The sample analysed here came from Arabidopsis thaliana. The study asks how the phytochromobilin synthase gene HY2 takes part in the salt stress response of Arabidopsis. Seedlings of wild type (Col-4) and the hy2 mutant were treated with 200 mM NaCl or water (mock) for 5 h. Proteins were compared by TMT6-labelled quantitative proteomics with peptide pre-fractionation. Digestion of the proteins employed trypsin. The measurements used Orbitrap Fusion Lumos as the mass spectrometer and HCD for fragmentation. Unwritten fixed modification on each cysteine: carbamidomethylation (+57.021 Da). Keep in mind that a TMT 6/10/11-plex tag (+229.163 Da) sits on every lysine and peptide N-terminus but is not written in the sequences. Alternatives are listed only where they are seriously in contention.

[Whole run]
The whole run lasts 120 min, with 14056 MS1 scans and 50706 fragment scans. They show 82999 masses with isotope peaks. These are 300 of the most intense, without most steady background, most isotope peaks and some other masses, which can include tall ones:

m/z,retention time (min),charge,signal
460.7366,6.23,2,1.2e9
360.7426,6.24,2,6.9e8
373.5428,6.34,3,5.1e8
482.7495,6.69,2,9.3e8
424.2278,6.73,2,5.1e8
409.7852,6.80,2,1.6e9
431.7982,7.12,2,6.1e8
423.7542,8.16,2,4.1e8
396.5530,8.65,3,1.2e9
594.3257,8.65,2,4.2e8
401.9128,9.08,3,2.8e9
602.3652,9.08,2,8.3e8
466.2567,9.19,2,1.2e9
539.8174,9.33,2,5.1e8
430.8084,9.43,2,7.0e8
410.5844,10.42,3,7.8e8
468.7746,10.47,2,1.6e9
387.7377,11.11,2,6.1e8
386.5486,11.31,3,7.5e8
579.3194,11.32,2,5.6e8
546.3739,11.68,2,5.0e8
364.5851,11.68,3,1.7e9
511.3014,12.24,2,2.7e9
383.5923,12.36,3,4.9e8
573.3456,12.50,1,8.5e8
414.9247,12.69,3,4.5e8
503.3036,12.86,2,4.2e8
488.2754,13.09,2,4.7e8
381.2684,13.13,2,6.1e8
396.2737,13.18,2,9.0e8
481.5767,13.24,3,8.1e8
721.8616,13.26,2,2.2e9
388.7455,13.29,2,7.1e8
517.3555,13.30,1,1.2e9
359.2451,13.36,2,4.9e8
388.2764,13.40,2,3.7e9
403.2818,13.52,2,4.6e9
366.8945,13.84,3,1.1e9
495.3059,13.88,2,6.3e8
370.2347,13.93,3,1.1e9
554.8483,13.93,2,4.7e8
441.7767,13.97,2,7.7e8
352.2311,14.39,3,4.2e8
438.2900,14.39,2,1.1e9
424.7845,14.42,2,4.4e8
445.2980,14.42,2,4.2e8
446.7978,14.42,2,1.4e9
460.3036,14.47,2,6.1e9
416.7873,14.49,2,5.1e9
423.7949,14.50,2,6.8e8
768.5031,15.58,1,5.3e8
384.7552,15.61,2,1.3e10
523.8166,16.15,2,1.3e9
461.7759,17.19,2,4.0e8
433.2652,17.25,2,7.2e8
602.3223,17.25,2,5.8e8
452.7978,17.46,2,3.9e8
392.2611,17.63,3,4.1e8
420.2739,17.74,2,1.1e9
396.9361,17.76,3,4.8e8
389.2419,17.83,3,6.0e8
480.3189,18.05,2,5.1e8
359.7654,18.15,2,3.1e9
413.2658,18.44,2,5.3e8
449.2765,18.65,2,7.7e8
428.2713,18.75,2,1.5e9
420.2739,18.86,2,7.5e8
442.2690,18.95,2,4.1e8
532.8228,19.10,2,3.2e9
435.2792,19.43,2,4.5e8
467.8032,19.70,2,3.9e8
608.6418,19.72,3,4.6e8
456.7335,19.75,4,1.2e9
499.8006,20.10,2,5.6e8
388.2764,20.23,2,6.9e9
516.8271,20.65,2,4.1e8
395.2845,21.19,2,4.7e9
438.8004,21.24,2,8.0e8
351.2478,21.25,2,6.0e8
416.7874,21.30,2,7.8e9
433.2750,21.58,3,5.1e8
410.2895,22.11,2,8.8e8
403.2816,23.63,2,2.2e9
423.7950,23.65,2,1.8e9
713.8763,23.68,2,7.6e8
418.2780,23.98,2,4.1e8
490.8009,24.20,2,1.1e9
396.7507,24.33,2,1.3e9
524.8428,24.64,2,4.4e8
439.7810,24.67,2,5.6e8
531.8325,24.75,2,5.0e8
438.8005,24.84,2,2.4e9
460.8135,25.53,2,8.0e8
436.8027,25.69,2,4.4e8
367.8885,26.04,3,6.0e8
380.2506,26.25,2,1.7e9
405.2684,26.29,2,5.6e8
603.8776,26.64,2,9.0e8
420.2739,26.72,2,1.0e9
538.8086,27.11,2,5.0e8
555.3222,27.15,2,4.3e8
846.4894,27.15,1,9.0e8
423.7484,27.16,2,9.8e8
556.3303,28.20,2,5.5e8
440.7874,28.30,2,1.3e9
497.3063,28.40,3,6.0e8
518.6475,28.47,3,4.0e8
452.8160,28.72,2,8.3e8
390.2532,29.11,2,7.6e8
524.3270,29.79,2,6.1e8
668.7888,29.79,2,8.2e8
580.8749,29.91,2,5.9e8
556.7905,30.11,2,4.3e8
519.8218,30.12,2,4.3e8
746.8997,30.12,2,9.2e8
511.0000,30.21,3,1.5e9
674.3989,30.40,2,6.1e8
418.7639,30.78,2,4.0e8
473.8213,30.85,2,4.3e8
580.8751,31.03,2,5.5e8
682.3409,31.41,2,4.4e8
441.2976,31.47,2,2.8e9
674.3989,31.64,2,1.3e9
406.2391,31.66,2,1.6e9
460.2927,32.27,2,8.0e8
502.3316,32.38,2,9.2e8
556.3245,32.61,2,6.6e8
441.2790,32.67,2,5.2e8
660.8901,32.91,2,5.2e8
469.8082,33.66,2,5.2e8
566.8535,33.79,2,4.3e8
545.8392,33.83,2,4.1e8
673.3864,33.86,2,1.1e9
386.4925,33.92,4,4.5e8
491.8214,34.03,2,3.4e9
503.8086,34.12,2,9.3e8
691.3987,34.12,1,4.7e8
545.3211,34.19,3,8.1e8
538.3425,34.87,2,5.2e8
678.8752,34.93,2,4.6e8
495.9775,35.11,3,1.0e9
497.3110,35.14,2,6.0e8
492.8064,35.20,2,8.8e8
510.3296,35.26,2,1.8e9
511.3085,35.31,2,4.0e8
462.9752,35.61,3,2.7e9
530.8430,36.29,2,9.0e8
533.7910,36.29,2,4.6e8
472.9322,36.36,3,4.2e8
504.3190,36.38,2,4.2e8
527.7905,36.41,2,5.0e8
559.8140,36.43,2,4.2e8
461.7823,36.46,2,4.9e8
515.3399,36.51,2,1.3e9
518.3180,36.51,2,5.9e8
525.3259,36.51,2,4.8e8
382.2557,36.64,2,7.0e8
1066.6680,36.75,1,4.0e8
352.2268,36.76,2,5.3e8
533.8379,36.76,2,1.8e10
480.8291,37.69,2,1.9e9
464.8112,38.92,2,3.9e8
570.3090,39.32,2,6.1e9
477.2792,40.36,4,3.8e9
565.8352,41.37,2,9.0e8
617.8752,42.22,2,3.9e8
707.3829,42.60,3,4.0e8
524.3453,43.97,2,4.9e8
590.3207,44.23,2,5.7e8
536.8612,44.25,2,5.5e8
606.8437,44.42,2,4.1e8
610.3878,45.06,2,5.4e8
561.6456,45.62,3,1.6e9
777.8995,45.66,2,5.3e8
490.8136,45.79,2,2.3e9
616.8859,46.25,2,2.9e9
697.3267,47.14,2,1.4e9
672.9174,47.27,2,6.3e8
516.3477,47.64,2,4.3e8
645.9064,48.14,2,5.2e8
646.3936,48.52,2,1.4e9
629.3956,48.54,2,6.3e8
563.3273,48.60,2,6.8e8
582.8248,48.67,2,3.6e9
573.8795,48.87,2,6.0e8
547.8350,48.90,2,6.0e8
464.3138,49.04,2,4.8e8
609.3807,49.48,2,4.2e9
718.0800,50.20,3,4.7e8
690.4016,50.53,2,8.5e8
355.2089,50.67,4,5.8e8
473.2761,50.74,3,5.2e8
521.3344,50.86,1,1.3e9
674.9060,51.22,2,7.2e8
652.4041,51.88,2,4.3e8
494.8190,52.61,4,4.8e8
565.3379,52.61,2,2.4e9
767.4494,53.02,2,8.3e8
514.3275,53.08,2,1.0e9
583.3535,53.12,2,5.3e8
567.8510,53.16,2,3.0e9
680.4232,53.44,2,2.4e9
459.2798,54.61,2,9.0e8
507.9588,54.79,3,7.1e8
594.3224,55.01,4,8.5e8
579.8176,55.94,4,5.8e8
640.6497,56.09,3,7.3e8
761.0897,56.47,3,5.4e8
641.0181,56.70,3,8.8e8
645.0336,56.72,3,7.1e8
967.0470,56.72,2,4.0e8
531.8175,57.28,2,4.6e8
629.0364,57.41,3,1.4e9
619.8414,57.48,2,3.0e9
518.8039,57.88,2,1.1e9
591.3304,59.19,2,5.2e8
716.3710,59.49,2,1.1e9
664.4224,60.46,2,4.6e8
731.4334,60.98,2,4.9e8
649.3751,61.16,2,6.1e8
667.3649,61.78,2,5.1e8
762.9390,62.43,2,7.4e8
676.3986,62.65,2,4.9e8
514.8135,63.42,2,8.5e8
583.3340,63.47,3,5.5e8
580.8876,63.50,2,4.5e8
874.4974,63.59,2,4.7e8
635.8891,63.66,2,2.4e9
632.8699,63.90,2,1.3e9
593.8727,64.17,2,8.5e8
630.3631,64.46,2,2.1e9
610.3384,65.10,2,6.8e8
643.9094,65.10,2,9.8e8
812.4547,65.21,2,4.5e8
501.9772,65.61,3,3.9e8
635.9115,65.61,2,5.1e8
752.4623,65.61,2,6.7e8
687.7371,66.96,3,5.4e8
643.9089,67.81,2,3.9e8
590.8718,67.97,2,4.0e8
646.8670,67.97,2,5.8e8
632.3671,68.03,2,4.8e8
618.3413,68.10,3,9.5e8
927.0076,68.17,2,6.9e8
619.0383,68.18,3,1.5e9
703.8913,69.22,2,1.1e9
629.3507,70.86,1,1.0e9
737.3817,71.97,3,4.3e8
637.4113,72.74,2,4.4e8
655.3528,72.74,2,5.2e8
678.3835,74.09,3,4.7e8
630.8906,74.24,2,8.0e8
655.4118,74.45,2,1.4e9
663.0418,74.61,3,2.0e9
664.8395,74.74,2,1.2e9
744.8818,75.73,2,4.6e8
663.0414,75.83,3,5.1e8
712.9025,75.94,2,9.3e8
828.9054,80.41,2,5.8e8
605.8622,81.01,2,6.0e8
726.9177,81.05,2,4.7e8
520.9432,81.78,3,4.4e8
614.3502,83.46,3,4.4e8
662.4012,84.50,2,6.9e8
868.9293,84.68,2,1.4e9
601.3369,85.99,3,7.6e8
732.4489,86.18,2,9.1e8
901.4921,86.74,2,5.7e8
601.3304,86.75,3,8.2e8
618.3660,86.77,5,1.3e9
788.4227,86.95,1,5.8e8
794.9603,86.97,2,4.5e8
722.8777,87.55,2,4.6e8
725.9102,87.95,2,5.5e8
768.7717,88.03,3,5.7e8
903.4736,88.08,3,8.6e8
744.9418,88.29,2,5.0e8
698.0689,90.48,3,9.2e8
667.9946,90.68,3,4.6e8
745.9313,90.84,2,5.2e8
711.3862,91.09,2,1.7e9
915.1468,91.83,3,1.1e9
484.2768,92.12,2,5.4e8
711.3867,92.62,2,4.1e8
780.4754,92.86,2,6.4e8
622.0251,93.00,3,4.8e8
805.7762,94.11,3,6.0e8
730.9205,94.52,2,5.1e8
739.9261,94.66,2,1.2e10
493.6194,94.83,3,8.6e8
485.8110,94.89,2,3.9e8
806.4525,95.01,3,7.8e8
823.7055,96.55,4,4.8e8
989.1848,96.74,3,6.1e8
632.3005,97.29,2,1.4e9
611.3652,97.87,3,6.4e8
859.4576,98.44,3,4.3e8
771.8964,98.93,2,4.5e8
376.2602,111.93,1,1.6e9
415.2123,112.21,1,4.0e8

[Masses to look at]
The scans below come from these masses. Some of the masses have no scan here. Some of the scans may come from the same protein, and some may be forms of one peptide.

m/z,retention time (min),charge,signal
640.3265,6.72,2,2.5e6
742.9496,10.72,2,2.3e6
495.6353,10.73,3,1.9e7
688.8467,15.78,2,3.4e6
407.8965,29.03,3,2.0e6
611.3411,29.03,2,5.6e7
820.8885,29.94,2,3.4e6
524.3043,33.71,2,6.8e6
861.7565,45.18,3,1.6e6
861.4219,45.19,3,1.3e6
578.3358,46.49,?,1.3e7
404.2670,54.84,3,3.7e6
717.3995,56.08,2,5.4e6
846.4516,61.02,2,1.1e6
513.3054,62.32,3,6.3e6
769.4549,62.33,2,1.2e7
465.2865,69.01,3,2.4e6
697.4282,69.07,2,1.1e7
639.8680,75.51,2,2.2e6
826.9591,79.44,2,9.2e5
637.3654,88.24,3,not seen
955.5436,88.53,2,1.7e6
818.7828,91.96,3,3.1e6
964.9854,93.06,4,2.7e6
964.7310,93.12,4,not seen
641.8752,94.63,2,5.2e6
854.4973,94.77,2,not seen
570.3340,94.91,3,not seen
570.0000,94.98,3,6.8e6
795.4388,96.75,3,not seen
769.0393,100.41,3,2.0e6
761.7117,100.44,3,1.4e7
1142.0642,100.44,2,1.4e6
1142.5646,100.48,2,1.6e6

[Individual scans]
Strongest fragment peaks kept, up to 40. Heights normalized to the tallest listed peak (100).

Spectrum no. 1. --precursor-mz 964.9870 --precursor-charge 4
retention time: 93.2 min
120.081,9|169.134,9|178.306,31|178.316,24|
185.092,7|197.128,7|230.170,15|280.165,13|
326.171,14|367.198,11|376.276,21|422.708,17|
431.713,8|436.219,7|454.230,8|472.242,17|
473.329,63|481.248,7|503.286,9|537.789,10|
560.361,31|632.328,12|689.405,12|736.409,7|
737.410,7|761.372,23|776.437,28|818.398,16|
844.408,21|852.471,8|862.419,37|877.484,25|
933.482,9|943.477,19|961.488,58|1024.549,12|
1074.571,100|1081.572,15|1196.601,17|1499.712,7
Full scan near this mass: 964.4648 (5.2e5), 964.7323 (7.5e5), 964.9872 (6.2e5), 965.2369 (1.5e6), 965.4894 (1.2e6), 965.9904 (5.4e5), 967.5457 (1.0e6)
Best match: AMAEETVLPSLSSVATSQPVESSEN[Deamidated]GFTSESPK with an M+1 precursor
Reliability: 0.90
From: Probable ADP-ribosylation factor GTPase-activating protein AGD9 (AGD9, Q9FIQ0)
Fragment matches: y(1) (376.28), y(2) (473.33), y(3) (560.36), y(4) (689.41), y(5) (776.44), y(6) (877.48), y(7) (1024.55), y(8) (1081.57), y(9) (1196.60), y(12) (1499.71), b(3) (503.29), b(4) (632.33), b(5) (761.37), b(6) (862.42), b(7) (961.49), b(8) (1074.57), b(6)-18 (844.41), b(7)-18 (943.48), internal PV-28 (169.13), internal PS (185.09), internal PV (197.13), internal PVE (326.17), internal QPVE (454.23), internal PSLSS (472.24), imm F (120.08), tag ion (230.17)

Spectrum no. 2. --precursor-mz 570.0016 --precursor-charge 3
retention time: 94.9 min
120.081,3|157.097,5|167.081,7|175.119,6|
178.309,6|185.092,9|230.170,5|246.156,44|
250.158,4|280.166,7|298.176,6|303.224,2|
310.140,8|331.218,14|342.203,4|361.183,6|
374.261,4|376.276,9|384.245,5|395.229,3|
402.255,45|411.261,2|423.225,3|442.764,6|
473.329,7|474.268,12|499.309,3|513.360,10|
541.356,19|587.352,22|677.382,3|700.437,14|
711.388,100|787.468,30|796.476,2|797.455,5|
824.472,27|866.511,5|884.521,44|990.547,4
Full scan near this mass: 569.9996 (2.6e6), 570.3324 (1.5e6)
Best match: TAPPDLPSLLLDAR
Reliability: 0.99
From: ATP-dependent Clp protease proteolytic subunit-related protein 1, chloroplastic (CLPR1, Q9XJ35)
Fragment matches: y(1) (175.12), y(2) (246.16), y(3) (361.18), y(4) (474.27), y(5) (587.35), y(6) (700.44), y(7) (787.47), y(8) (884.52), y(8)^2 (442.76), b(1) (331.22), b(2) (402.26), b(3) (499.31), b(5) (711.39), b(6) (824.47), y(8)-18 (866.51), b(2)-18 (384.25), b(8)-18 (990.55), a(1) (303.22), a(2) (374.26), a(6) (796.48), internal PS-28 (157.10), internal PS-18 (167.08), internal PS (185.09), internal LPS-18 (280.17), internal LPS (298.18), internal PPD (310.14), internal LLD (342.20), internal LPSL (411.26), internal PPDL (423.23), tag ion (230.17)

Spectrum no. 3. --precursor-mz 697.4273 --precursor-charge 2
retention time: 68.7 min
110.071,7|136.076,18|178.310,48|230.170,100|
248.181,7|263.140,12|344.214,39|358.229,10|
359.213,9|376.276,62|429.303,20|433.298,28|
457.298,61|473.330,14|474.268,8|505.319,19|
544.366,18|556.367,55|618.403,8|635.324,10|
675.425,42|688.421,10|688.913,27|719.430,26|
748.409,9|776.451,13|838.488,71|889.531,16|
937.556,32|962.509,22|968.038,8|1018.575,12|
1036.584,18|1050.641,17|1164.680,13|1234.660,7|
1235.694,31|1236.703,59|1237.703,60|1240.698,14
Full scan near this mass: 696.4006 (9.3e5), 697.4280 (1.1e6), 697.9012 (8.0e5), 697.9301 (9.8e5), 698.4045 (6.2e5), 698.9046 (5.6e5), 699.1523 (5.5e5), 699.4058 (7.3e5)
Best match: NLVYGLEK
Reliability: 0.99
From: Dihydrodipicolinate reductase-like protein CRR1, chloroplastic (DAPB3, Q9FJ82)
Fragment matches: y(1) (376.28), y(2) (505.32), y(3) (618.40), y(4) (675.43), y(5) (838.49), y(6) (937.56), y(7) (1050.64), b(1) (344.21), b(2) (457.30), b(3) (556.37), b(4) (719.43), b(5) (776.45), b(6) (889.53), b(7) (1018.58), a(2) (429.30), p-18^2 (688.42), p-17^2 (688.91), internal VY (263.14), imm Y (136.08), tag ion (230.17)
Likely interfering peptide: EFELVDGK, charge 2, m/z 697.90; its peaks: y(2) (433.30), b(3) (635.32), b(4) (748.41), b(6) (962.51), y(7) (1036.58)

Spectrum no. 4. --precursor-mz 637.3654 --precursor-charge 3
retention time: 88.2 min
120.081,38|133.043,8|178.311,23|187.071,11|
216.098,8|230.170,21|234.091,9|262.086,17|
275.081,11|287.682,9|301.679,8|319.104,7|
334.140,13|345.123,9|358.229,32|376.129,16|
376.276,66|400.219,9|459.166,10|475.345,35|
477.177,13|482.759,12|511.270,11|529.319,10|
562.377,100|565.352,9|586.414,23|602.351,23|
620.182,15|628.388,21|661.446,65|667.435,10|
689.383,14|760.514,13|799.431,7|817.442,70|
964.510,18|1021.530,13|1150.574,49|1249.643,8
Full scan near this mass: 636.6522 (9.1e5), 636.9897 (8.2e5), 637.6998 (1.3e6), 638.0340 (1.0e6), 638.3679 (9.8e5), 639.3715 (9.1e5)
Best match: QPFSQFGEVVSVK
Reliability: 0.99
From: Polyadenylate-binding protein RBP47B (RBP47B, Q0WW84)
Fragment matches: y(1) (376.28), y(2) (475.35), y(3) (562.38), y(4) (661.45), y(5) (760.51), b(1) (358.23), b(3) (602.35), b(4) (689.38), b(5) (817.44), b(6) (964.51), b(7) (1021.53), b(8) (1150.57), b(9) (1249.64), b(5)-18 (799.43), internal GE (187.07), internal SQ (216.10), internal FGE (334.14), imm F (120.08), tag ion (230.17)

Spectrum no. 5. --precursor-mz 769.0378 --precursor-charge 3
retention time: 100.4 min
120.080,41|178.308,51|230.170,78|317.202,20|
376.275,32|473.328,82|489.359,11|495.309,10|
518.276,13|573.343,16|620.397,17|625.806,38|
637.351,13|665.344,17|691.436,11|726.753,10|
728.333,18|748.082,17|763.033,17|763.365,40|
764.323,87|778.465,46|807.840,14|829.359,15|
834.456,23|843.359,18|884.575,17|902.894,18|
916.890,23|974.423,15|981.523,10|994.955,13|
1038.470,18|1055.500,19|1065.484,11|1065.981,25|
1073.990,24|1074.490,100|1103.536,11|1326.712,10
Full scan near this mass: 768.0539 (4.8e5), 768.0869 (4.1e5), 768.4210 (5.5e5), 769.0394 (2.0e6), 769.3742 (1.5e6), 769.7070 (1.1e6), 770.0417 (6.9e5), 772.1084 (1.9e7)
Best match: SSNFFNEFGMDSAFPK plus a sodium ion in place of a proton (+21.982 Da), site not determined
Reliability: 0.90
From: Probable ADP-ribosylation factor GTPase-activating protein AGD9 (AGD9, Q9FIQ0)
Fragment matches: y(1) (376.28), y(2) (473.33), y(3) (620.40), y(4) (691.44), y(5) (778.47), y(8) (1103.54), y(9)^2 (625.81), y(15)^2 (994.96), b(1) (317.20), b(3) (518.28), b(4) (665.34), b(7) (1055.50), b(7)-17 (1038.47), a(4) (637.35), p-18^3 (763.03), p-17^3 (763.37), imm F (120.08), tag ion (230.17)

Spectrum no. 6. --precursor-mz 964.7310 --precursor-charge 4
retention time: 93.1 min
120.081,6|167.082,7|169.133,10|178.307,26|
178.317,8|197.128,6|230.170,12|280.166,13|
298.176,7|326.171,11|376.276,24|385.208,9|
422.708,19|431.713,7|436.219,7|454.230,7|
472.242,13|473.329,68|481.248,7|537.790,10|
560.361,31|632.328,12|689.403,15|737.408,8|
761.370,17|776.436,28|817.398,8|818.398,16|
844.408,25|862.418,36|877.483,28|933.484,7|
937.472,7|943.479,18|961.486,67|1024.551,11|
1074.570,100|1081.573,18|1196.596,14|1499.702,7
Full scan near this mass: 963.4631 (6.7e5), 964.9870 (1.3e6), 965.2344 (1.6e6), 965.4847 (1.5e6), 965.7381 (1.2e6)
Best match: AMAEETVLPSLSSVATSQPVESSEN[Deamidated]GFTSESPK
Reliability: 0.90
From: Probable ADP-ribosylation factor GTPase-activating protein AGD9 (AGD9, Q9FIQ0)
Fragment matches: y(1) (376.28), y(2) (473.33), y(3) (560.36), y(4) (689.40), y(5) (776.44), y(6) (877.48), y(7) (1024.55), y(8) (1081.57), y(9) (1196.60), y(12) (1499.70), b(4) (632.33), b(5) (761.37), b(6) (862.42), b(7) (961.49), b(8) (1074.57), b(6)-18 (844.41), b(7)-18 (943.48), internal PV-28 (169.13), internal PV (197.13), internal LPS-18 (280.17), internal LPS (298.18), internal PVE (326.17), internal PSLS (385.21), internal QPVE (454.23), internal PSLSS (472.24), imm F (120.08), tag ion (230.17)

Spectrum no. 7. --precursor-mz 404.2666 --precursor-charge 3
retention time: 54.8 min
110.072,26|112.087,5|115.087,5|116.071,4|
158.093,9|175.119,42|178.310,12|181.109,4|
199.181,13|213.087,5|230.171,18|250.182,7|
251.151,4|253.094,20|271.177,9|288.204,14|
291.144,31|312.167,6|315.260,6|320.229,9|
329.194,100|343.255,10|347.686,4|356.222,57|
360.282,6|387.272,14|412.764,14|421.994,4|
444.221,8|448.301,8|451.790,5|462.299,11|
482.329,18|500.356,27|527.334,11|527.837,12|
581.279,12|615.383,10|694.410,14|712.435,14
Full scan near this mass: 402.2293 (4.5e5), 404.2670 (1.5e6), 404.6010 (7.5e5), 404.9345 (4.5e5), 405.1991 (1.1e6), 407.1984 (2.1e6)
Best match: IRPDLVLR
Reliability: 0.99
From: ATP-dependent helicase BRM (BRM, Q6EVK6)
Fragment matches: y(1) (175.12), y(2) (288.20), y(3) (387.27), y(4) (500.36), y(5) (615.38), y(6) (712.44), b(1) (343.26), b(2)^2 (250.18), b(4)^2 (356.22), b(5)^2 (412.76), b(6)^2 (462.30), y(1)-17 (158.09), y(2)-17 (271.18), b(2)-17 (482.33), b(4)-17 (694.41), a(1) (315.26), internal PD (213.09), imm R-17 (112.09), tag ion (230.17)

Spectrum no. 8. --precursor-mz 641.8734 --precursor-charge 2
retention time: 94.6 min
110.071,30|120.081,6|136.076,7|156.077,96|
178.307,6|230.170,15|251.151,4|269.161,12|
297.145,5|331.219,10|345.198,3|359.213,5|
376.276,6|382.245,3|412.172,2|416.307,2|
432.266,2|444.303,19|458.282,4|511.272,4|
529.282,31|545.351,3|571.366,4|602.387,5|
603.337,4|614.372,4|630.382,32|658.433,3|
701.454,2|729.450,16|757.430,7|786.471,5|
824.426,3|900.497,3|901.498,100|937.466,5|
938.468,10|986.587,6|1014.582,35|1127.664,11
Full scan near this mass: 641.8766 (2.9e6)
Best match: TLWVGDLLH
Reliability: 0.99
From: Polyadenylate-binding protein RBP47B (RBP47B, Q0WW84) (or a close relative)
Fragment matches: y(1) (156.08), y(2) (269.16), y(3) (382.25), b(1) (331.22), b(2) (444.30), b(3) (630.38), b(4) (729.45), b(5) (786.47), b(6) (901.50), b(7) (1014.58), b(8) (1127.66), y(2)-18 (251.15), a(2) (416.31), a(3) (602.39), a(4) (701.45), a(7) (986.59), imm H (110.07), tag ion (230.17)

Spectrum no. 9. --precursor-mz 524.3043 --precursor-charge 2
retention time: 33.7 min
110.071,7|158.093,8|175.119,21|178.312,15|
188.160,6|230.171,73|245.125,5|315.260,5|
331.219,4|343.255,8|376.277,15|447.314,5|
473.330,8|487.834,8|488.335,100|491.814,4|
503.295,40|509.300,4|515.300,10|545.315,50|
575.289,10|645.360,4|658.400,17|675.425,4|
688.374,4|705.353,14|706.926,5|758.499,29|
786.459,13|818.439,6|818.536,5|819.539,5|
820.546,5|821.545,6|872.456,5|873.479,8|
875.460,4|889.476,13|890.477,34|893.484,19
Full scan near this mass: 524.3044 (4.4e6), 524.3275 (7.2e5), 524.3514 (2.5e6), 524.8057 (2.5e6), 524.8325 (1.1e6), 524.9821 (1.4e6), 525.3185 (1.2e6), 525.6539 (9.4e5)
Best match: LSDLQSR
Reliability: 0.98
From: ATP-dependent helicase BRM (BRM, Q6EVK6)
Fragment matches: y(1) (175.12), y(4) (503.30), y(6) (705.35), b(1) (343.26), b(3) (545.32), b(4) (658.40), b(5) (786.46), y(1)-17 (158.09), y(2)-17 (245.13), a(1) (315.26), p-18^2 (515.30), tag ion (230.17)

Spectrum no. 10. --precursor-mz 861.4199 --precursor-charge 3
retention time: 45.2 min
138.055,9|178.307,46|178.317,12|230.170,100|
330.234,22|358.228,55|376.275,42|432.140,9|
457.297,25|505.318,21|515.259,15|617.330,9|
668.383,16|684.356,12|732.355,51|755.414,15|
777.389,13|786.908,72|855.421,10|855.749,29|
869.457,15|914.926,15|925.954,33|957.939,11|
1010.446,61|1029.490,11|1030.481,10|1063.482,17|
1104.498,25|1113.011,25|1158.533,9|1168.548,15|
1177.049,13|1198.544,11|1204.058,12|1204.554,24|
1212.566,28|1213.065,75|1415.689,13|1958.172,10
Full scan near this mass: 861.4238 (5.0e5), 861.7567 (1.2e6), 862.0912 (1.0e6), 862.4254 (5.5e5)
Best match: QVCDYDKGECNSYEK
Reliability: 0.99
From: Defensin-like protein 96 (At4g22230, Q8L7G7)
Fragment matches: y(1) (376.28), y(2) (505.32), y(3) (668.38), y(4) (755.41), y(5) (869.46), y(6) (1029.49), y(7) (1158.53), y(9)^2 (786.91), y(11)^2 (925.95), y(13)^2 (1063.48), y(14)^2 (1113.01), b(1) (358.23), b(2) (457.30), b(3) (617.33), b(4) (732.36), b(6) (1010.45), b(7)^2 (684.36), b(9)^2 (777.39), b(12)^2 (957.94), y(14)-17^2 (1104.50), a(1) (330.23), p-18^3 (855.42), p-17^3 (855.75), tag ion (230.17)

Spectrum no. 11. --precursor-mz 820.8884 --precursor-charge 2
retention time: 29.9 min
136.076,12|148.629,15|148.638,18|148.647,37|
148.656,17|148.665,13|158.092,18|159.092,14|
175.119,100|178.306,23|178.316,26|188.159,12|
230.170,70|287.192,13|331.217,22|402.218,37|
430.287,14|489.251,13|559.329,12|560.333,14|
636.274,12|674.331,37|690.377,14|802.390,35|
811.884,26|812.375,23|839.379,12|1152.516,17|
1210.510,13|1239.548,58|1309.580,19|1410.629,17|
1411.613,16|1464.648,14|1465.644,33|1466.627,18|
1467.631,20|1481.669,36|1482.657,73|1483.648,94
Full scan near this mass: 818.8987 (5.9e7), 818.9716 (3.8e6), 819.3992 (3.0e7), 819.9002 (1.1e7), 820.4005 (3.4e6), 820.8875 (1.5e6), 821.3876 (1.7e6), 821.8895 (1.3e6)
Best match: GDSGQQWNGGYSR
Reliability: 0.99
From: Polyadenylate-binding protein RBP47B (RBP47B, Q0WW84)
Fragment matches: y(1) (175.12), y(7) (839.38), y(10) (1152.52), y(11) (1239.55), b(1) (287.19), b(2) (402.22), b(3) (489.25), b(5) (674.33), b(6) (802.39), y(1)-17 (158.09), y(6)-17 (636.27), p-18^2 (811.88), p-17^2 (812.38), imm Y (136.08), imm W (159.09), tag ion (230.17)

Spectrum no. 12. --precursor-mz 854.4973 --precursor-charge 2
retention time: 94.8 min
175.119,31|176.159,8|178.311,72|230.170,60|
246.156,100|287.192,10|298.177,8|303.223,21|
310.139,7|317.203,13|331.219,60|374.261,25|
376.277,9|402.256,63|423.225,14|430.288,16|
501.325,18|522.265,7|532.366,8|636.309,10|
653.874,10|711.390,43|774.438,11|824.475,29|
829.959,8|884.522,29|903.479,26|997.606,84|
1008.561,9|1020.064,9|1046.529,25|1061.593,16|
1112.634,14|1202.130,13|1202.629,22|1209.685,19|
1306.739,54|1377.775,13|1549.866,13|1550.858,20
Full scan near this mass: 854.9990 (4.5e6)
The same neutral mass as scan 2, in a different charge state and at about the same time. The peaks in common include scan 2's b(1), b(2), b(5), b(6), y(1), y(2) and y(8).
Best match: TAPPDLPSLLLDAR
Reliability: 0.99
From: ATP-dependent Clp protease proteolytic subunit-related protein 1, chloroplastic (CLPR1, Q9XJ35)
Fragment matches: y(1) (175.12), y(2) (246.16), y(8) (884.52), y(9) (997.61), y(10) (1112.63), y(11) (1209.69), y(12) (1306.74), y(12)^2 (653.87), y(13) (1377.78), b(1) (331.22), b(2) (402.26), b(5) (711.39), b(6) (824.48), b(8) (1008.56), a(1) (303.22), a(2) (374.26), internal LPS (298.18), internal PPD (310.14), internal PPDL (423.23), tag ion (230.17)

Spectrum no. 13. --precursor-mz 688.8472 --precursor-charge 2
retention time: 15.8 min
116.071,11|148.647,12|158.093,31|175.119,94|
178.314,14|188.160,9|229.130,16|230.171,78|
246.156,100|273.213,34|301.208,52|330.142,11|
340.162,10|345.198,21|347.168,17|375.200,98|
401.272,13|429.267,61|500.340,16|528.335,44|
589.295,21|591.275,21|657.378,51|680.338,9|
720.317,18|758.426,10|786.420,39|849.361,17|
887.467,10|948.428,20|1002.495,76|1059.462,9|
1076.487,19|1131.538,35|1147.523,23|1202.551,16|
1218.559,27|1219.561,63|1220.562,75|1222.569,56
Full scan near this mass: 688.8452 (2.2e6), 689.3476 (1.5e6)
Best match: AQVEETDEAR
Reliability: 0.99
From: Probable ADP-ribosylation factor GTPase-activating protein AGD9 (AGD9, Q9FIQ0)
Fragment matches: y(1) (175.12), y(2) (246.16), y(3) (375.20), y(5) (591.28), y(6) (720.32), y(7) (849.36), y(8) (948.43), y(9) (1076.49), b(1) (301.21), b(2) (429.27), b(3) (528.34), b(4) (657.38), b(5) (786.42), b(6) (887.47), b(7) (1002.50), b(8) (1131.54), y(1)-17 (158.09), y(2)-17 (229.13), y(9)-17 (1059.46), a(1) (273.21), a(2) (401.27), a(3) (500.34), a(5) (758.43), p-17^2 (680.34), tag ion (230.17)

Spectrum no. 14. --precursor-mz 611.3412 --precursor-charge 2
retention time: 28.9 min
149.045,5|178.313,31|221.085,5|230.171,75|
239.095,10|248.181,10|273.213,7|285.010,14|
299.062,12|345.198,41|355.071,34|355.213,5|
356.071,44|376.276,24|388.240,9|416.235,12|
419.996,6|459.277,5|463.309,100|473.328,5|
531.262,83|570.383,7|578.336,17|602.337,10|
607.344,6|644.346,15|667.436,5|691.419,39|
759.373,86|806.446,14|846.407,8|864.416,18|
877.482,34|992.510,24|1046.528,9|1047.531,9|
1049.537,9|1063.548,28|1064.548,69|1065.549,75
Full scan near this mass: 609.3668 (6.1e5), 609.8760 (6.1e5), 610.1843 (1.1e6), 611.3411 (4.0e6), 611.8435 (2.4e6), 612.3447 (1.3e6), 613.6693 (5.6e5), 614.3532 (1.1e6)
Best match: DADLDSK
Reliability: 0.99
From: Probable ADP-ribosylation factor GTPase-activating protein AGD9 (AGD9, Q9FIQ0)
Fragment matches: y(1) (376.28), y(2) (463.31), y(3) (578.34), y(4) (691.42), y(5) (806.45), y(6) (877.48), b(1) (345.20), b(2) (416.24), b(3) (531.26), b(4) (644.35), b(5) (759.37), b(6) (846.41), a(2) (388.24), p-18^2 (602.34), tag ion (230.17)

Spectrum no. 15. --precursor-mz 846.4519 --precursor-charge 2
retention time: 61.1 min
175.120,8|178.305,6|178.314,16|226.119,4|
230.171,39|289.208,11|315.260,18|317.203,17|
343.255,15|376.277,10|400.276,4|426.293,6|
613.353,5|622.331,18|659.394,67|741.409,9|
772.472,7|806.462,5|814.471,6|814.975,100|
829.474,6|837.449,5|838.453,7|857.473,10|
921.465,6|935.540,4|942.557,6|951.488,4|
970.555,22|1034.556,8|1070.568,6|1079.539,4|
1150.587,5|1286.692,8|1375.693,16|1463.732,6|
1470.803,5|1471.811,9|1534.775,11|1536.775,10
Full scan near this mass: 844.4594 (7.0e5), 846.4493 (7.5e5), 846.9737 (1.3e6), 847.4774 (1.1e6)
Best match: SPQAQITDNVFSR
Reliability: 0.99
From: Berberine bridge enzyme-like 21 (At4g20840, Q9SVG3)
Fragment matches: y(1) (175.12), y(5) (622.33), y(8) (951.49), y(9) (1079.54), y(10) (1150.59), y(12) (1375.69), b(1) (317.20), b(4) (613.35), b(5) (741.41), b(8) (1070.57), a(1) (289.21), p-18^2 (837.45), tag ion (230.17)
Likely interfering peptide: IM[Oxidation]GPNYIPGEK, charge 2, m/z 846.98; its peaks: y(1) (376.28), y(4) (659.39), y(5) (772.47), b(6) (921.47), y(6) (935.54), b(7) (1034.56)

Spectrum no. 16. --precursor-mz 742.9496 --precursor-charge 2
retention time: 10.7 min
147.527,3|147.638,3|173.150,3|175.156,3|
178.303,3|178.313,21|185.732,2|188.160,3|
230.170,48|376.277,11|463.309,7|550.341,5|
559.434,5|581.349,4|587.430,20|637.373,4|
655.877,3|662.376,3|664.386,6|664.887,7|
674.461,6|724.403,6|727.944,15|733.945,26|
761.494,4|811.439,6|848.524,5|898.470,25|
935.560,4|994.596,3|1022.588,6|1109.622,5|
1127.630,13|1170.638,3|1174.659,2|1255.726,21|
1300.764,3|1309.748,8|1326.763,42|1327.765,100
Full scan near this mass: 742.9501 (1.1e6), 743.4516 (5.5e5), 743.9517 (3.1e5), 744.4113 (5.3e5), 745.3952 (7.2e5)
Best match: KSSSSSSK
Reliability: 0.99
From: Probable ADP-ribosylation factor GTPase-activating protein AGD9 (AGD9, Q9FIQ0) (or a close relative)
Fragment matches: y(1) (376.28), y(2) (463.31), y(3) (550.34), y(4) (637.37), y(5) (724.40), y(6) (811.44), y(7) (898.47), b(1) (587.43), b(2) (674.46), b(3) (761.49), b(4) (848.52), b(5) (935.56), b(6) (1022.59), b(7) (1109.62), a(1) (559.43), a(6) (994.60), p-18^2 (733.95), tag ion (230.17)

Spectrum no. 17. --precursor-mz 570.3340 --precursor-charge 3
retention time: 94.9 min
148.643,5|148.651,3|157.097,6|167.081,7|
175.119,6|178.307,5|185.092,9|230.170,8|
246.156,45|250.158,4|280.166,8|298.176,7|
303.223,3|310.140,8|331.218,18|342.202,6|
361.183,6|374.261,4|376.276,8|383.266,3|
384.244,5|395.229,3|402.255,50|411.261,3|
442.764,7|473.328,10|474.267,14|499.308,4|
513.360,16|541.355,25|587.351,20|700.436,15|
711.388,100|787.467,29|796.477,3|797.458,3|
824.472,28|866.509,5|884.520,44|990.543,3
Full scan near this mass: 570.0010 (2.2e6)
Best match: TAPPDLPSLLLDAR with an M+1 precursor
Reliability: 0.99
From: ATP-dependent Clp protease proteolytic subunit-related protein 1, chloroplastic (CLPR1, Q9XJ35)
Fragment matches: y(1) (175.12), y(2) (246.16), y(3) (361.18), y(4) (474.27), y(5) (587.35), y(6) (700.44), y(7) (787.47), y(8) (884.52), y(8)^2 (442.76), b(1) (331.22), b(2) (402.26), b(3) (499.31), b(5) (711.39), b(6) (824.47), y(8)-18 (866.51), b(2)-18 (384.24), b(8)-18 (990.54), a(1) (303.22), a(2) (374.26), a(6) (796.48), internal PS-28 (157.10), internal PS-18 (167.08), internal PS (185.09), internal LPS-18 (280.17), internal LPS (298.18), internal PPD (310.14), internal LLD (342.20), internal LPSL (411.26), tag ion (230.17)

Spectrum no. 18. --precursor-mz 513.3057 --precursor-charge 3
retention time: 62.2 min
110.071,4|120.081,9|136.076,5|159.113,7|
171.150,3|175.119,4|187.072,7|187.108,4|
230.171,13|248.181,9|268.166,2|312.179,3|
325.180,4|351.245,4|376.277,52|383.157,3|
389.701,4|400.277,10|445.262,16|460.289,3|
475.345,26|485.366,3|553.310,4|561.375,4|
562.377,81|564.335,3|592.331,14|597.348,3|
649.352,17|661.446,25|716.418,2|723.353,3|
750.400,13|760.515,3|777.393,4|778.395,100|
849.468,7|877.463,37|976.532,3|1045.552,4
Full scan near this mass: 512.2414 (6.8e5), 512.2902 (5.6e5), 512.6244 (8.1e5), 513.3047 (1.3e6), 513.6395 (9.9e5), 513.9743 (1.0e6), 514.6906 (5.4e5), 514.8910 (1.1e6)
Against scan 4, this peptide measures about 372.18 Da lighter. Shared peaks include scan 4's y(1), y(2), y(3), y(4) and y(5). Shifted by that mass: scan 4's b(5) to 445.26 (b(2) here), b(6) to 592.33 (b(3) here), b(7) to 649.35 (b(4) here), b(8) to 778.40 (b(5) here), b(9) to 877.46 (b(6) here).
Best match: SQFGEVVSVK
Reliability: 0.99
From: Polyadenylate-binding protein RBP47B (RBP47B, Q0WW84)
Fragment matches: y(1) (376.28), y(2) (475.35), y(3) (562.38), y(4) (661.45), y(5) (760.52), b(2) (445.26), b(3) (592.33), b(4) (649.35), b(5) (778.40), b(6) (877.46), b(7) (976.53), b(8)-18 (1045.55), a(3) (564.34), a(5) (750.40), a(6) (849.47), internal VS-28 (159.11), internal GE (187.07), internal VS (187.11), imm F (120.08), tag ion (230.17)

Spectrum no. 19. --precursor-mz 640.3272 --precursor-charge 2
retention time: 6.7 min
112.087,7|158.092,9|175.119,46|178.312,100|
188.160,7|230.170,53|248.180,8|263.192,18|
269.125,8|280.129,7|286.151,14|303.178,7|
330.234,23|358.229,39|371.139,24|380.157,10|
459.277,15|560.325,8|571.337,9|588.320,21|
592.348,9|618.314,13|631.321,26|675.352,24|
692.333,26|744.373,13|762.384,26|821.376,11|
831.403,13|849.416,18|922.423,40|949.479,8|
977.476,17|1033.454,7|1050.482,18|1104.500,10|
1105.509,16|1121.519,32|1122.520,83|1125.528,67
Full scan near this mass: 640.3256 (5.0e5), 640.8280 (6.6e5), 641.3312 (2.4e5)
Best match: QTESSSQQR
Reliability: 0.99
From: ATP-dependent helicase BRM (BRM, Q6EVK6)
Fragment matches: y(1) (175.12), y(2) (303.18), y(6) (692.33), y(7) (821.38), y(8) (922.42), b(1) (358.23), b(2) (459.28), b(3) (588.32), b(4) (675.35), b(5) (762.38), b(6) (849.42), b(7) (977.48), y(1)-17 (158.09), y(2)-17 (286.15), b(5)-18 (744.37), b(6)-18 (831.40), a(1) (330.23), a(3) (560.33), a(7) (949.48), p-18^2 (631.32), imm R-17 (112.09), tag ion (230.17)

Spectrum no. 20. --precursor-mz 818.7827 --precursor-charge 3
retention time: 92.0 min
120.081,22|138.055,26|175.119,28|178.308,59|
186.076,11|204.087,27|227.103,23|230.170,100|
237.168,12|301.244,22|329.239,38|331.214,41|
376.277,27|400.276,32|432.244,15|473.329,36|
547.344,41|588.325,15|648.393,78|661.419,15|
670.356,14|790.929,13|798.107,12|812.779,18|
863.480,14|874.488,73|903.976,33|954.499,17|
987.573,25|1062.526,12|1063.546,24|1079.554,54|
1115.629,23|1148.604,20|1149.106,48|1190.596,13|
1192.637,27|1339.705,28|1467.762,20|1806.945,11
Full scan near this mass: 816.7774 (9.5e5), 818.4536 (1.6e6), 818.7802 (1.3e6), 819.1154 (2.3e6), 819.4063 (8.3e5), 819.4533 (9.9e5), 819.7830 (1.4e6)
Best match: VAFTPEIQFISESDKER
Reliability: 0.99
From: 2-oxoisovalerate dehydrogenase subunit alpha 2, mitochondrial (At5g09300, Q84JL2)
Fragment matches: y(1) (175.12), y(3) (661.42), y(3)^2 (331.21), y(5) (863.48), y(5)^2 (432.24), y(7) (1079.55), y(8) (1192.64), y(9) (1339.71), y(9)^2 (670.36), y(10) (1467.76), y(11)^2 (790.93), y(13) (1806.95), y(13)^2 (903.98), y(14)^2 (954.50), y(16)^2 (1063.55), b(1) (329.24), b(2) (400.28), b(3) (547.34), b(4) (648.39), b(6) (874.49), b(7) (987.57), b(8) (1115.63), y(7)-17 (1062.53), a(1) (301.24), p-18^3 (812.78), internal PE (227.10), imm F (120.08), tag ion (230.17)

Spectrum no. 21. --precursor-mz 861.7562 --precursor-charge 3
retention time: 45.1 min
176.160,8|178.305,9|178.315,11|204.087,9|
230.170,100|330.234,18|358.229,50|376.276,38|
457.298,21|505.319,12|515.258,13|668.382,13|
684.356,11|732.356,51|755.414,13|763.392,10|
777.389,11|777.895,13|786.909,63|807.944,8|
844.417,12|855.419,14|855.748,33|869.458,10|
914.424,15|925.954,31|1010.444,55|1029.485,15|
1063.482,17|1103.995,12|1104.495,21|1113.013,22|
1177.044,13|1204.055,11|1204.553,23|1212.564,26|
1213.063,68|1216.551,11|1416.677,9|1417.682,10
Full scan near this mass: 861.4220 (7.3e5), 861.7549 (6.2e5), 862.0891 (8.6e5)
Best match: QVCDYDKGECNSYEK with an M+1 precursor
Reliability: 0.99
From: Defensin-like protein 96 (At4g22230, Q8L7G7)
Fragment matches: y(1) (376.28), y(2) (505.32), y(3) (668.38), y(4) (755.41), y(5) (869.46), y(6) (1029.49), y(9)^2 (786.91), y(10)^2 (844.42), y(11)^2 (925.95), y(13)^2 (1063.48), y(14)^2 (1113.01), b(1) (358.23), b(2) (457.30), b(4) (732.36), b(6) (1010.44), b(7)^2 (684.36), b(9)^2 (777.39), b(11)^2 (914.42), b(14)^2 (1104.00), y(14)-17^2 (1104.50), a(1) (330.23), p-18^3 (855.42), p-17^3 (855.75), tag ion (230.17), b(9)^2+i (777.90)

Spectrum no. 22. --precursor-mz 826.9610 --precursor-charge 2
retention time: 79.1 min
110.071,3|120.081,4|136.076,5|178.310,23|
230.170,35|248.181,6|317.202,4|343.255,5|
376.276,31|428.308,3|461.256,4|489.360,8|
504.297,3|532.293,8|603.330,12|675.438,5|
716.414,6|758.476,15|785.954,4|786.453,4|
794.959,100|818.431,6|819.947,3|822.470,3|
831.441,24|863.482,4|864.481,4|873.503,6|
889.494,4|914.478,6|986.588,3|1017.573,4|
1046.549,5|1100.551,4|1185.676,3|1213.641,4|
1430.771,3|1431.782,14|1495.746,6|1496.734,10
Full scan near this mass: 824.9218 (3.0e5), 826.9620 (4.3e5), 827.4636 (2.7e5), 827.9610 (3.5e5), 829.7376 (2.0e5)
Best match: SSGAAIDM[Oxidation]WIK
Reliability: 0.99
From: ATP-dependent Clp protease proteolytic subunit-related protein 1, chloroplastic (CLPR1, Q9XJ35)
Fragment matches: y(1) (376.28), y(2) (489.36), y(3) (675.44), y(4) (822.47), b(1) (317.20), b(3) (461.26), b(4) (532.29), b(5) (603.33), b(6) (716.41), b(7) (831.44), y(4)-64 (758.48), y(5)-64 (873.50), y(6)-64 (986.59), y(9)-64 (1185.68), b(8)-64 (914.48), b(9)-64 (1100.55), b(10)-64 (1213.64), a(4) (504.30), p-64^2 (794.96), tag ion (230.17)

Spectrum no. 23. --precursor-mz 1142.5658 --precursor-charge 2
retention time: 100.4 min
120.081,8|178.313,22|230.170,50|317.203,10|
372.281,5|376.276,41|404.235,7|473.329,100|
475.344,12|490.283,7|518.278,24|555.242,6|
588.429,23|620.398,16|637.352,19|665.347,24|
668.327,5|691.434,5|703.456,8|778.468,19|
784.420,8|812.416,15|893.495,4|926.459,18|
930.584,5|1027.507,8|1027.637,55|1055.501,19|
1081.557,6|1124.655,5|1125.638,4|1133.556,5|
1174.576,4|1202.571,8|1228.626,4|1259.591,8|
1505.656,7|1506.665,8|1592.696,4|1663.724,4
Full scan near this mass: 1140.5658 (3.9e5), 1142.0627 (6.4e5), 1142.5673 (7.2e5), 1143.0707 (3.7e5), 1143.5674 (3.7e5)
Best match: SSNFFNEFGMDSAFPK with an M+1 precursor
Reliability: 0.99
From: Probable ADP-ribosylation factor GTPase-activating protein AGD9 (AGD9, Q9FIQ0)
Fragment matches: y(1) (376.28), y(2) (473.33), y(3) (620.40), y(4) (691.43), y(5) (778.47), y(6) (893.50), y(8) (1081.56), y(9) (1228.63), b(1) (317.20), b(2) (404.24), b(3) (518.28), b(4) (665.35), b(5) (812.42), b(6) (926.46), b(7) (1055.50), b(8) (1202.57), b(9) (1259.59), b(11) (1505.66), b(12) (1592.70), b(13) (1663.72), a(3) (490.28), a(4) (637.35), a(5) (784.42), a(7) (1027.51), a(8) (1174.58), p-17^2 (1133.56), imm F (120.08), tag ion (230.17), b(11)+i (1506.67)

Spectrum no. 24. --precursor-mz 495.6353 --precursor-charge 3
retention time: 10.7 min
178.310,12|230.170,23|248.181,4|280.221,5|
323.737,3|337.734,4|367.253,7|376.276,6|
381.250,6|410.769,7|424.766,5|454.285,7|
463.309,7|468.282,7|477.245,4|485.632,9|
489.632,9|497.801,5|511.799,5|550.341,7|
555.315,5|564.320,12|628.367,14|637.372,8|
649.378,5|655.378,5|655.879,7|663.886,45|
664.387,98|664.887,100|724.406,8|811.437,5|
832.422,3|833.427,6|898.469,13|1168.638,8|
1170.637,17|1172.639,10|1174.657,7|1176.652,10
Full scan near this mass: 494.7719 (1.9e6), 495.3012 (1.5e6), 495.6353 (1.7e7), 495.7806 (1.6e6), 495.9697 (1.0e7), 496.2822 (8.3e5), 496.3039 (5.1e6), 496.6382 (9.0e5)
Same neutral mass as scan 16, in a different charge state and at about the same time. The peaks in common include that scan's y(1), y(2), y(3), y(4), y(5), y(6) and y(7).
Best match: KSSSSSSK
Reliability: 0.99
From: Probable ADP-ribosylation factor GTPase-activating protein AGD9 (AGD9, Q9FIQ0) (or a close relative)
Fragment matches: y(1) (376.28), y(2) (463.31), y(3) (550.34), y(4) (637.37), y(5) (724.41), y(6) (811.44), y(7) (898.47), b(2)^2 (337.73), b(3)^2 (381.25), b(4)^2 (424.77), b(5)^2 (468.28), b(6)^2 (511.80), b(7)^2 (555.32), p-18^3 (489.63), tag ion (230.17)

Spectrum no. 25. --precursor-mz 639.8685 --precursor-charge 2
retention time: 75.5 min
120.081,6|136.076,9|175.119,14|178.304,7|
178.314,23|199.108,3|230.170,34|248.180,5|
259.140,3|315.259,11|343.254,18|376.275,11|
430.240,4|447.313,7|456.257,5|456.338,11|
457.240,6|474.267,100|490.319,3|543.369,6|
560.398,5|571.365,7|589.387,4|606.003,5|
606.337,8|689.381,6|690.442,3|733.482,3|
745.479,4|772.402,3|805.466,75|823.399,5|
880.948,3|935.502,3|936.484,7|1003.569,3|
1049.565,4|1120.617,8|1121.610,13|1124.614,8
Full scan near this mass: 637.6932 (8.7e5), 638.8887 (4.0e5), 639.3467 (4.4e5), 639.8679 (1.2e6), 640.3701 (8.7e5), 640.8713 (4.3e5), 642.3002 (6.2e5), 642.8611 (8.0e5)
Best match: LLSFDPTTR
Reliability: 0.95
From: Protein STRICTOSIDINE SYNTHASE-LIKE 7 (SSL7, Q9SD04)
Fragment matches: y(1) (175.12), y(4) (474.27), y(7) (823.40), y(8) (936.48), b(1) (343.25), b(2) (456.34), b(3) (543.37), b(4) (690.44), b(5) (805.47), b(7) (1003.57), y(2)-17 (259.14), y(4)-18 (456.26), y(4)-17 (457.24), a(1) (315.26), internal PT (199.11), imm F (120.08), tag ion (230.17)

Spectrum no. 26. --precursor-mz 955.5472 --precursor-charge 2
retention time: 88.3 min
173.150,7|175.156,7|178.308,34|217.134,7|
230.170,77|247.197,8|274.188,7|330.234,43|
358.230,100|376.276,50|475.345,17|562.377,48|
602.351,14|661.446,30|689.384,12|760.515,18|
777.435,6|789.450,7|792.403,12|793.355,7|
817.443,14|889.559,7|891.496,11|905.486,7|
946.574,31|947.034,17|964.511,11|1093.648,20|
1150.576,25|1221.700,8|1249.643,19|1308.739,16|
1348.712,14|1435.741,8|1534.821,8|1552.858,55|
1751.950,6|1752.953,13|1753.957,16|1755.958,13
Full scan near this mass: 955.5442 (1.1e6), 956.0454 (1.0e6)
The same neutral mass as scan 4, in a different charge state and at about the same time. Shared peaks include that scan's b(6), b(8), b(9), y(1), y(2), y(3), y(4) and y(5).
Best match: QPFSQFGEVVSVK
Reliability: 0.99
From: Polyadenylate-binding protein RBP47B (RBP47B, Q0WW84)
Fragment matches: y(1) (376.28), y(2) (475.35), y(3) (562.38), y(4) (661.45), y(5) (760.52), y(6) (889.56), y(7) (946.57), y(8) (1093.65), y(9) (1221.70), y(10) (1308.74), y(12) (1552.86), b(1) (358.23), b(3) (602.35), b(4) (689.38), b(5) (817.44), b(6) (964.51), b(8) (1150.58), b(9) (1249.64), b(10) (1348.71), b(11) (1435.74), b(12) (1534.82), a(1) (330.23), a(5) (789.45), p-17^2 (947.03), tag ion (230.17)

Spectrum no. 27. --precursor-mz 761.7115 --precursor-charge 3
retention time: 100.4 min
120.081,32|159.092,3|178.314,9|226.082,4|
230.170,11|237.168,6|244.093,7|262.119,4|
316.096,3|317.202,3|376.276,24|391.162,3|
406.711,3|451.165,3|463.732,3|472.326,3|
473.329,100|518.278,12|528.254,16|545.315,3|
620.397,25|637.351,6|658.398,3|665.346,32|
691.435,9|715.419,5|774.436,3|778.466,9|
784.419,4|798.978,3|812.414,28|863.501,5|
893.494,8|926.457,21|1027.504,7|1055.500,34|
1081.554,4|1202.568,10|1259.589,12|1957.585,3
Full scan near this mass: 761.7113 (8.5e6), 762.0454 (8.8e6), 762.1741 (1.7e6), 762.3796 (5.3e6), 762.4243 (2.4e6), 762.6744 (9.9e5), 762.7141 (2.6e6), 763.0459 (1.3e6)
Against scan 5, this peptide measures about 21.98 Da lighter. Recurring here: scan 5's b(3), b(4), b(7), y(1), y(2), y(3), y(4) and y(5). Moved by the same mass: that scan's y(8) to 1081.55.
Best match: SSNFFNEFGMDSAFPK
Reliability: 0.99
From: Probable ADP-ribosylation factor GTPase-activating protein AGD9 (AGD9, Q9FIQ0)
Fragment matches: y(1) (376.28), y(2) (473.33), y(2)^2 (237.17), y(3) (620.40), y(4) (691.44), y(5) (778.47), y(6) (893.49), y(8) (1081.55), b(1) (317.20), b(3) (518.28), b(4) (665.35), b(5) (812.41), b(6) (926.46), b(7) (1055.50), b(8) (1202.57), b(9) (1259.59), a(4) (637.35), a(5) (784.42), a(7) (1027.50), internal NE-18 (226.08), internal NE (244.09), internal NF (262.12), internal FNE (391.16), internal FGMD (451.17), imm F (120.08), tag ion (230.17)

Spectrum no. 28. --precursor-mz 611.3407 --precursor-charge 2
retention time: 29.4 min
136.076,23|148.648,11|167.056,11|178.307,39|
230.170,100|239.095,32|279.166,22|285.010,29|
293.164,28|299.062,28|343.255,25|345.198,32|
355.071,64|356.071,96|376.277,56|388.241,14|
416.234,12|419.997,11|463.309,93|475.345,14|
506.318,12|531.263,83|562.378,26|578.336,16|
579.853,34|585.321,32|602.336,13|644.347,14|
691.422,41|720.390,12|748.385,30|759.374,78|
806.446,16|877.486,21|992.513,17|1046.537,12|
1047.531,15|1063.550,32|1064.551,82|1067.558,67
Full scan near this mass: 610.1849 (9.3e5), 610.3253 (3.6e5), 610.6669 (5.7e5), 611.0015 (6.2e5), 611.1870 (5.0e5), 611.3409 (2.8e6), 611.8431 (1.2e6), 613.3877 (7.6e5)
The same precursor as scan 14. Shared peaks include that scan's b(4), b(5), y(1), y(2), y(3), y(4), y(5) and y(6).
Best match: DADLDSK
Reliability: 0.99
From: Probable ADP-ribosylation factor GTPase-activating protein AGD9 (AGD9, Q9FIQ0)
Fragment matches: y(1) (376.28), y(2) (463.31), y(3) (578.34), y(4) (691.42), y(5) (806.45), y(6) (877.49), b(1) (345.20), b(2) (416.23), b(3) (531.26), b(4) (644.35), b(5) (759.37), a(2) (388.24), p-18^2 (602.34), tag ion (230.17)

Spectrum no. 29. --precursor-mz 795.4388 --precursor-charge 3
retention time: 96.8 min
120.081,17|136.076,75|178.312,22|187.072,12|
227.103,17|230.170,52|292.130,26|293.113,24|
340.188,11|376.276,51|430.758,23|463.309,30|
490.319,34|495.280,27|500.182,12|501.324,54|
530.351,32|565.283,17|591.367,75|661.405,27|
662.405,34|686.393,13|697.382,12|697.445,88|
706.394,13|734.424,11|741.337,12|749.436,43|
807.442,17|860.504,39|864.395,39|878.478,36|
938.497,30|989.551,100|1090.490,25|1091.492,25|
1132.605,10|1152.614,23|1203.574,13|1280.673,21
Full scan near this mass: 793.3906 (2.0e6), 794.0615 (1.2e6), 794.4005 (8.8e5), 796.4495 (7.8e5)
Best match: GTIPVYEYQLLESATNK
Reliability: 0.90
From: Probable receptor-like protein kinase At1g80640 (At1g80640, Q0V7T5)
Fragment matches: y(1) (376.28), y(2) (490.32), y(3) (591.37), y(4) (662.41), y(5) (749.44), y(6) (878.48), b(3) (501.32), b(5) (697.45), b(6) (860.50), b(7) (989.55), b(8) (1152.61), b(9) (1280.67), internal YQ (292.13), internal YE (293.11), imm Y (136.08), tag ion (230.17)

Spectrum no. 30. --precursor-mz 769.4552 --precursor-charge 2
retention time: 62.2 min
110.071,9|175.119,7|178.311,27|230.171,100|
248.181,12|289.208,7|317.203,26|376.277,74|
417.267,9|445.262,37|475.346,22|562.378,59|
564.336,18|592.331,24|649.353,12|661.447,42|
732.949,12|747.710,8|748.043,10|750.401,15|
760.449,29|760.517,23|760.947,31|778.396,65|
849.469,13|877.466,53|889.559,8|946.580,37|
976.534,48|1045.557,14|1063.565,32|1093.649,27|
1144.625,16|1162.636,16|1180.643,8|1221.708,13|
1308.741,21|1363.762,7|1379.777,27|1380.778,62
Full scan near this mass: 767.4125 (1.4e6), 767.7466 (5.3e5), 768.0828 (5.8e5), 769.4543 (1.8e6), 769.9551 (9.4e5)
The same neutral mass as scan 18, at another charge and at about the same time. Shared peaks include that scan's b(5), b(6), b(7), y(1), y(2), y(3), y(4) and y(5).
Best match: SQFGEVVSVK
Reliability: 0.99
From: Polyadenylate-binding protein RBP47B (RBP47B, Q0WW84)
Fragment matches: y(1) (376.28), y(2) (475.35), y(3) (562.38), y(4) (661.45), y(5) (760.52), y(6) (889.56), y(7) (946.58), y(8) (1093.65), y(9) (1221.71), b(1) (317.20), b(2) (445.26), b(3) (592.33), b(4) (649.35), b(5) (778.40), b(6) (877.47), b(7) (976.53), b(8) (1063.57), b(9) (1162.64), b(8)-18 (1045.56), b(9)-18 (1144.63), a(1) (289.21), a(2) (417.27), a(3) (564.34), a(5) (750.40), a(6) (849.47), p-18^2 (760.45), p-17^2 (760.95), tag ion (230.17)

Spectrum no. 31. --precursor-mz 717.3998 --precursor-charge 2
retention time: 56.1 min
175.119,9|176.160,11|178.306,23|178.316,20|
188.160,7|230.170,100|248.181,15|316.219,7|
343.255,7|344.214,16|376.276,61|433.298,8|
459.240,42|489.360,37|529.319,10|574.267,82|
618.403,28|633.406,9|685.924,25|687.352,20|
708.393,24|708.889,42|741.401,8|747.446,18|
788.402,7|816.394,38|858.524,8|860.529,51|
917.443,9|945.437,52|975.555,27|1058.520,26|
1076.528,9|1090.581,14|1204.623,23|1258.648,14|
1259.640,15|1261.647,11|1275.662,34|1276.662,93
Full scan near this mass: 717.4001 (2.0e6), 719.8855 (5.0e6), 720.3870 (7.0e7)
Best match: NDDLEELK
Reliability: 0.90
Not ruled out: NDDIEELK, 0.05
Leucine and isoleucine cannot be told apart here.
From: RAF-like serine/threonine-protein kinase 24 (RAF24, O64768)
Fragment matches, assuming the first: y(1) (376.28), y(2) (489.36), y(3) (618.40), y(4) (747.45), y(5) (860.53), y(6) (975.56), y(7) (1090.58), b(1) (344.21), b(2) (459.24), b(3) (574.27), b(4) (687.35), b(5) (816.39), b(6) (945.44), b(7) (1058.52), a(1) (316.22), a(5) (788.40), a(6) (917.44), p-18^2 (708.39), p-17^2 (708.89), tag ion (230.17)

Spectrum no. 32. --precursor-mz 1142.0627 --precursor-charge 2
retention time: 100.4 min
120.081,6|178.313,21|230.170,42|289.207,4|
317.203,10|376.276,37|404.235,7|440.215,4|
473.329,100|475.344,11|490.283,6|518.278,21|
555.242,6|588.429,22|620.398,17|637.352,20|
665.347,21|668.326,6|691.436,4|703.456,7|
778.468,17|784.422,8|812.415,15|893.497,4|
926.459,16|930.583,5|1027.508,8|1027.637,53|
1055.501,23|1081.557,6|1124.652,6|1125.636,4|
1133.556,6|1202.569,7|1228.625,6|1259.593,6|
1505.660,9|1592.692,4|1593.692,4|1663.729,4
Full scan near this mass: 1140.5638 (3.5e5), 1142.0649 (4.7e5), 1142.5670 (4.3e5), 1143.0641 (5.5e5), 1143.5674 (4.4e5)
The same neutral mass as scan 27, in a different charge state and at about the same time. Shared peaks include scan 27's b(9), y(1), y(2), y(3), y(4), y(5), y(6) and y(8).
Best match: SSNFFNEFGMDSAFPK
Reliability: 0.99
From: Probable ADP-ribosylation factor GTPase-activating protein AGD9 (AGD9, Q9FIQ0)
Fragment matches: y(1) (376.28), y(2) (473.33), y(3) (620.40), y(4) (691.44), y(5) (778.47), y(6) (893.50), y(8) (1081.56), y(9) (1228.63), b(1) (317.20), b(2) (404.24), b(3) (518.28), b(4) (665.35), b(5) (812.42), b(6) (926.46), b(7) (1055.50), b(8) (1202.57), b(9) (1259.59), b(11) (1505.66), b(12) (1592.69), b(13) (1663.73), a(1) (289.21), a(3) (490.28), a(4) (637.35), a(5) (784.42), a(7) (1027.51), p-17^2 (1133.56), imm F (120.08), tag ion (230.17), b(12)+i (1593.69)

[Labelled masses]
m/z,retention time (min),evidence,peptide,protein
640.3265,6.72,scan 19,QTESSSQQR,BRM
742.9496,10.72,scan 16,KSSSSSSK,AGD9 (or a close relative)
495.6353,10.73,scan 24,KSSSSSSK,AGD9 (or a close relative)
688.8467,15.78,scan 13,AQVEETDEAR,AGD9
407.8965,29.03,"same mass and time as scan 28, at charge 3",DADLDSK,AGD9
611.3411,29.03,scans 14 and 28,DADLDSK,AGD9
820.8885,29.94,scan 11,GDSGQQWNGGYSR,RBP47B
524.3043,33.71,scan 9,LSDLQSR,BRM
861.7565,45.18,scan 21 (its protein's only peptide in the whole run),QVCDYDKGECNSYEK with an M+1 precursor,At4g22230 (rests on one peptide)
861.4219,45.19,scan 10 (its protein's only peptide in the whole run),QVCDYDKGECNSYEK,At4g22230 (rests on one peptide)
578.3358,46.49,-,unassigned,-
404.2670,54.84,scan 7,IRPDLVLR,BRM
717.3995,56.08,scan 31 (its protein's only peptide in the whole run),NDDLEELK,RAF24 (rests on one peptide)
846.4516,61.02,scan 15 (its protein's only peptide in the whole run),SPQAQITDNVFSR,At4g20840 (rests on one peptide)
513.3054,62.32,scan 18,SQFGEVVSVK,RBP47B
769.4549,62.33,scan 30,SQFGEVVSVK,RBP47B
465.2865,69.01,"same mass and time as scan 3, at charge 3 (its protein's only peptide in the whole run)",NLVYGLEK,DAPB3 (rests on one peptide)
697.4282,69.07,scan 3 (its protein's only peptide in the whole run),NLVYGLEK,DAPB3 (rests on one peptide)
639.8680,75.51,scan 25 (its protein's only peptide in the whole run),LLSFDPTTR,SSL7 (rests on one peptide)
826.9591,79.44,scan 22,SSGAAIDM[Oxidation]WIK,CLPR1
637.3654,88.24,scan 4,QPFSQFGEVVSVK,RBP47B
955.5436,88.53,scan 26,QPFSQFGEVVSVK,RBP47B
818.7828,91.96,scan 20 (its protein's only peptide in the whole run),VAFTPEIQFISESDKER,At5g09300 (rests on one peptide)
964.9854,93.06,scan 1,AMAEETVLPSLSSVATSQPVESSEN[Deamidated]GFTSESPK with an M+1 precursor,AGD9
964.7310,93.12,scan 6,AMAEETVLPSLSSVATSQPVESSEN[Deamidated]GFTSESPK,AGD9
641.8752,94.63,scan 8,TLWVGDLLH,RBP47B (or a close relative)
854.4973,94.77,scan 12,TAPPDLPSLLLDAR,CLPR1
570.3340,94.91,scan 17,TAPPDLPSLLLDAR with an M+1 precursor,CLPR1
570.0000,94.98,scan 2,TAPPDLPSLLLDAR,CLPR1
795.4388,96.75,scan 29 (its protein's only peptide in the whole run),GTIPVYEYQLLESATNK,At1g80640 (rests on one peptide)
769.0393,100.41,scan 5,"SSNFFNEFGMDSAFPK plus a sodium ion in place of a proton (+21.982 Da), site not determined",AGD9
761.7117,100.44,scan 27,SSNFFNEFGMDSAFPK,AGD9
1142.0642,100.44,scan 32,SSNFFNEFGMDSAFPK,AGD9
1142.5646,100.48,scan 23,SSNFFNEFGMDSAFPK with an M+1 precursor,AGD9

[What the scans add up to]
- Scans 1, 5, 6, 13, 14, 16, 23, 24, 27, 28 and 32: 5 peptides of Probable ADP-ribosylation factor GTPase-activating protein AGD9 (AGD9, Q9FIQ0). These scans cover residues 124-156, 266-299 and 320-326 of its 402 residues. 1 of the peptides could also come from a close relative.
- Scans 2, 12, 17 and 22: 2 peptides of ATP-dependent Clp protease proteolytic subunit-related protein 1, chloroplastic (CLPR1, Q9XJ35). These scans cover residues 167-180 and 291-301 of its 387 residues.
- Scans 4, 8, 11, 18, 26 and 30: 4 peptides of Polyadenylate-binding protein RBP47B (RBP47B, Q0WW84). These scans cover residues 109-117, 339-351 and 400-412 of its 435 residues. 1 of the peptides could also come from a close relative.
- Scans 7, 9 and 19: 3 peptides of ATP-dependent helicase BRM (BRM, Q6EVK6). These scans cover residues 202-210, 721-728 and 738-744 of its 2193 residues.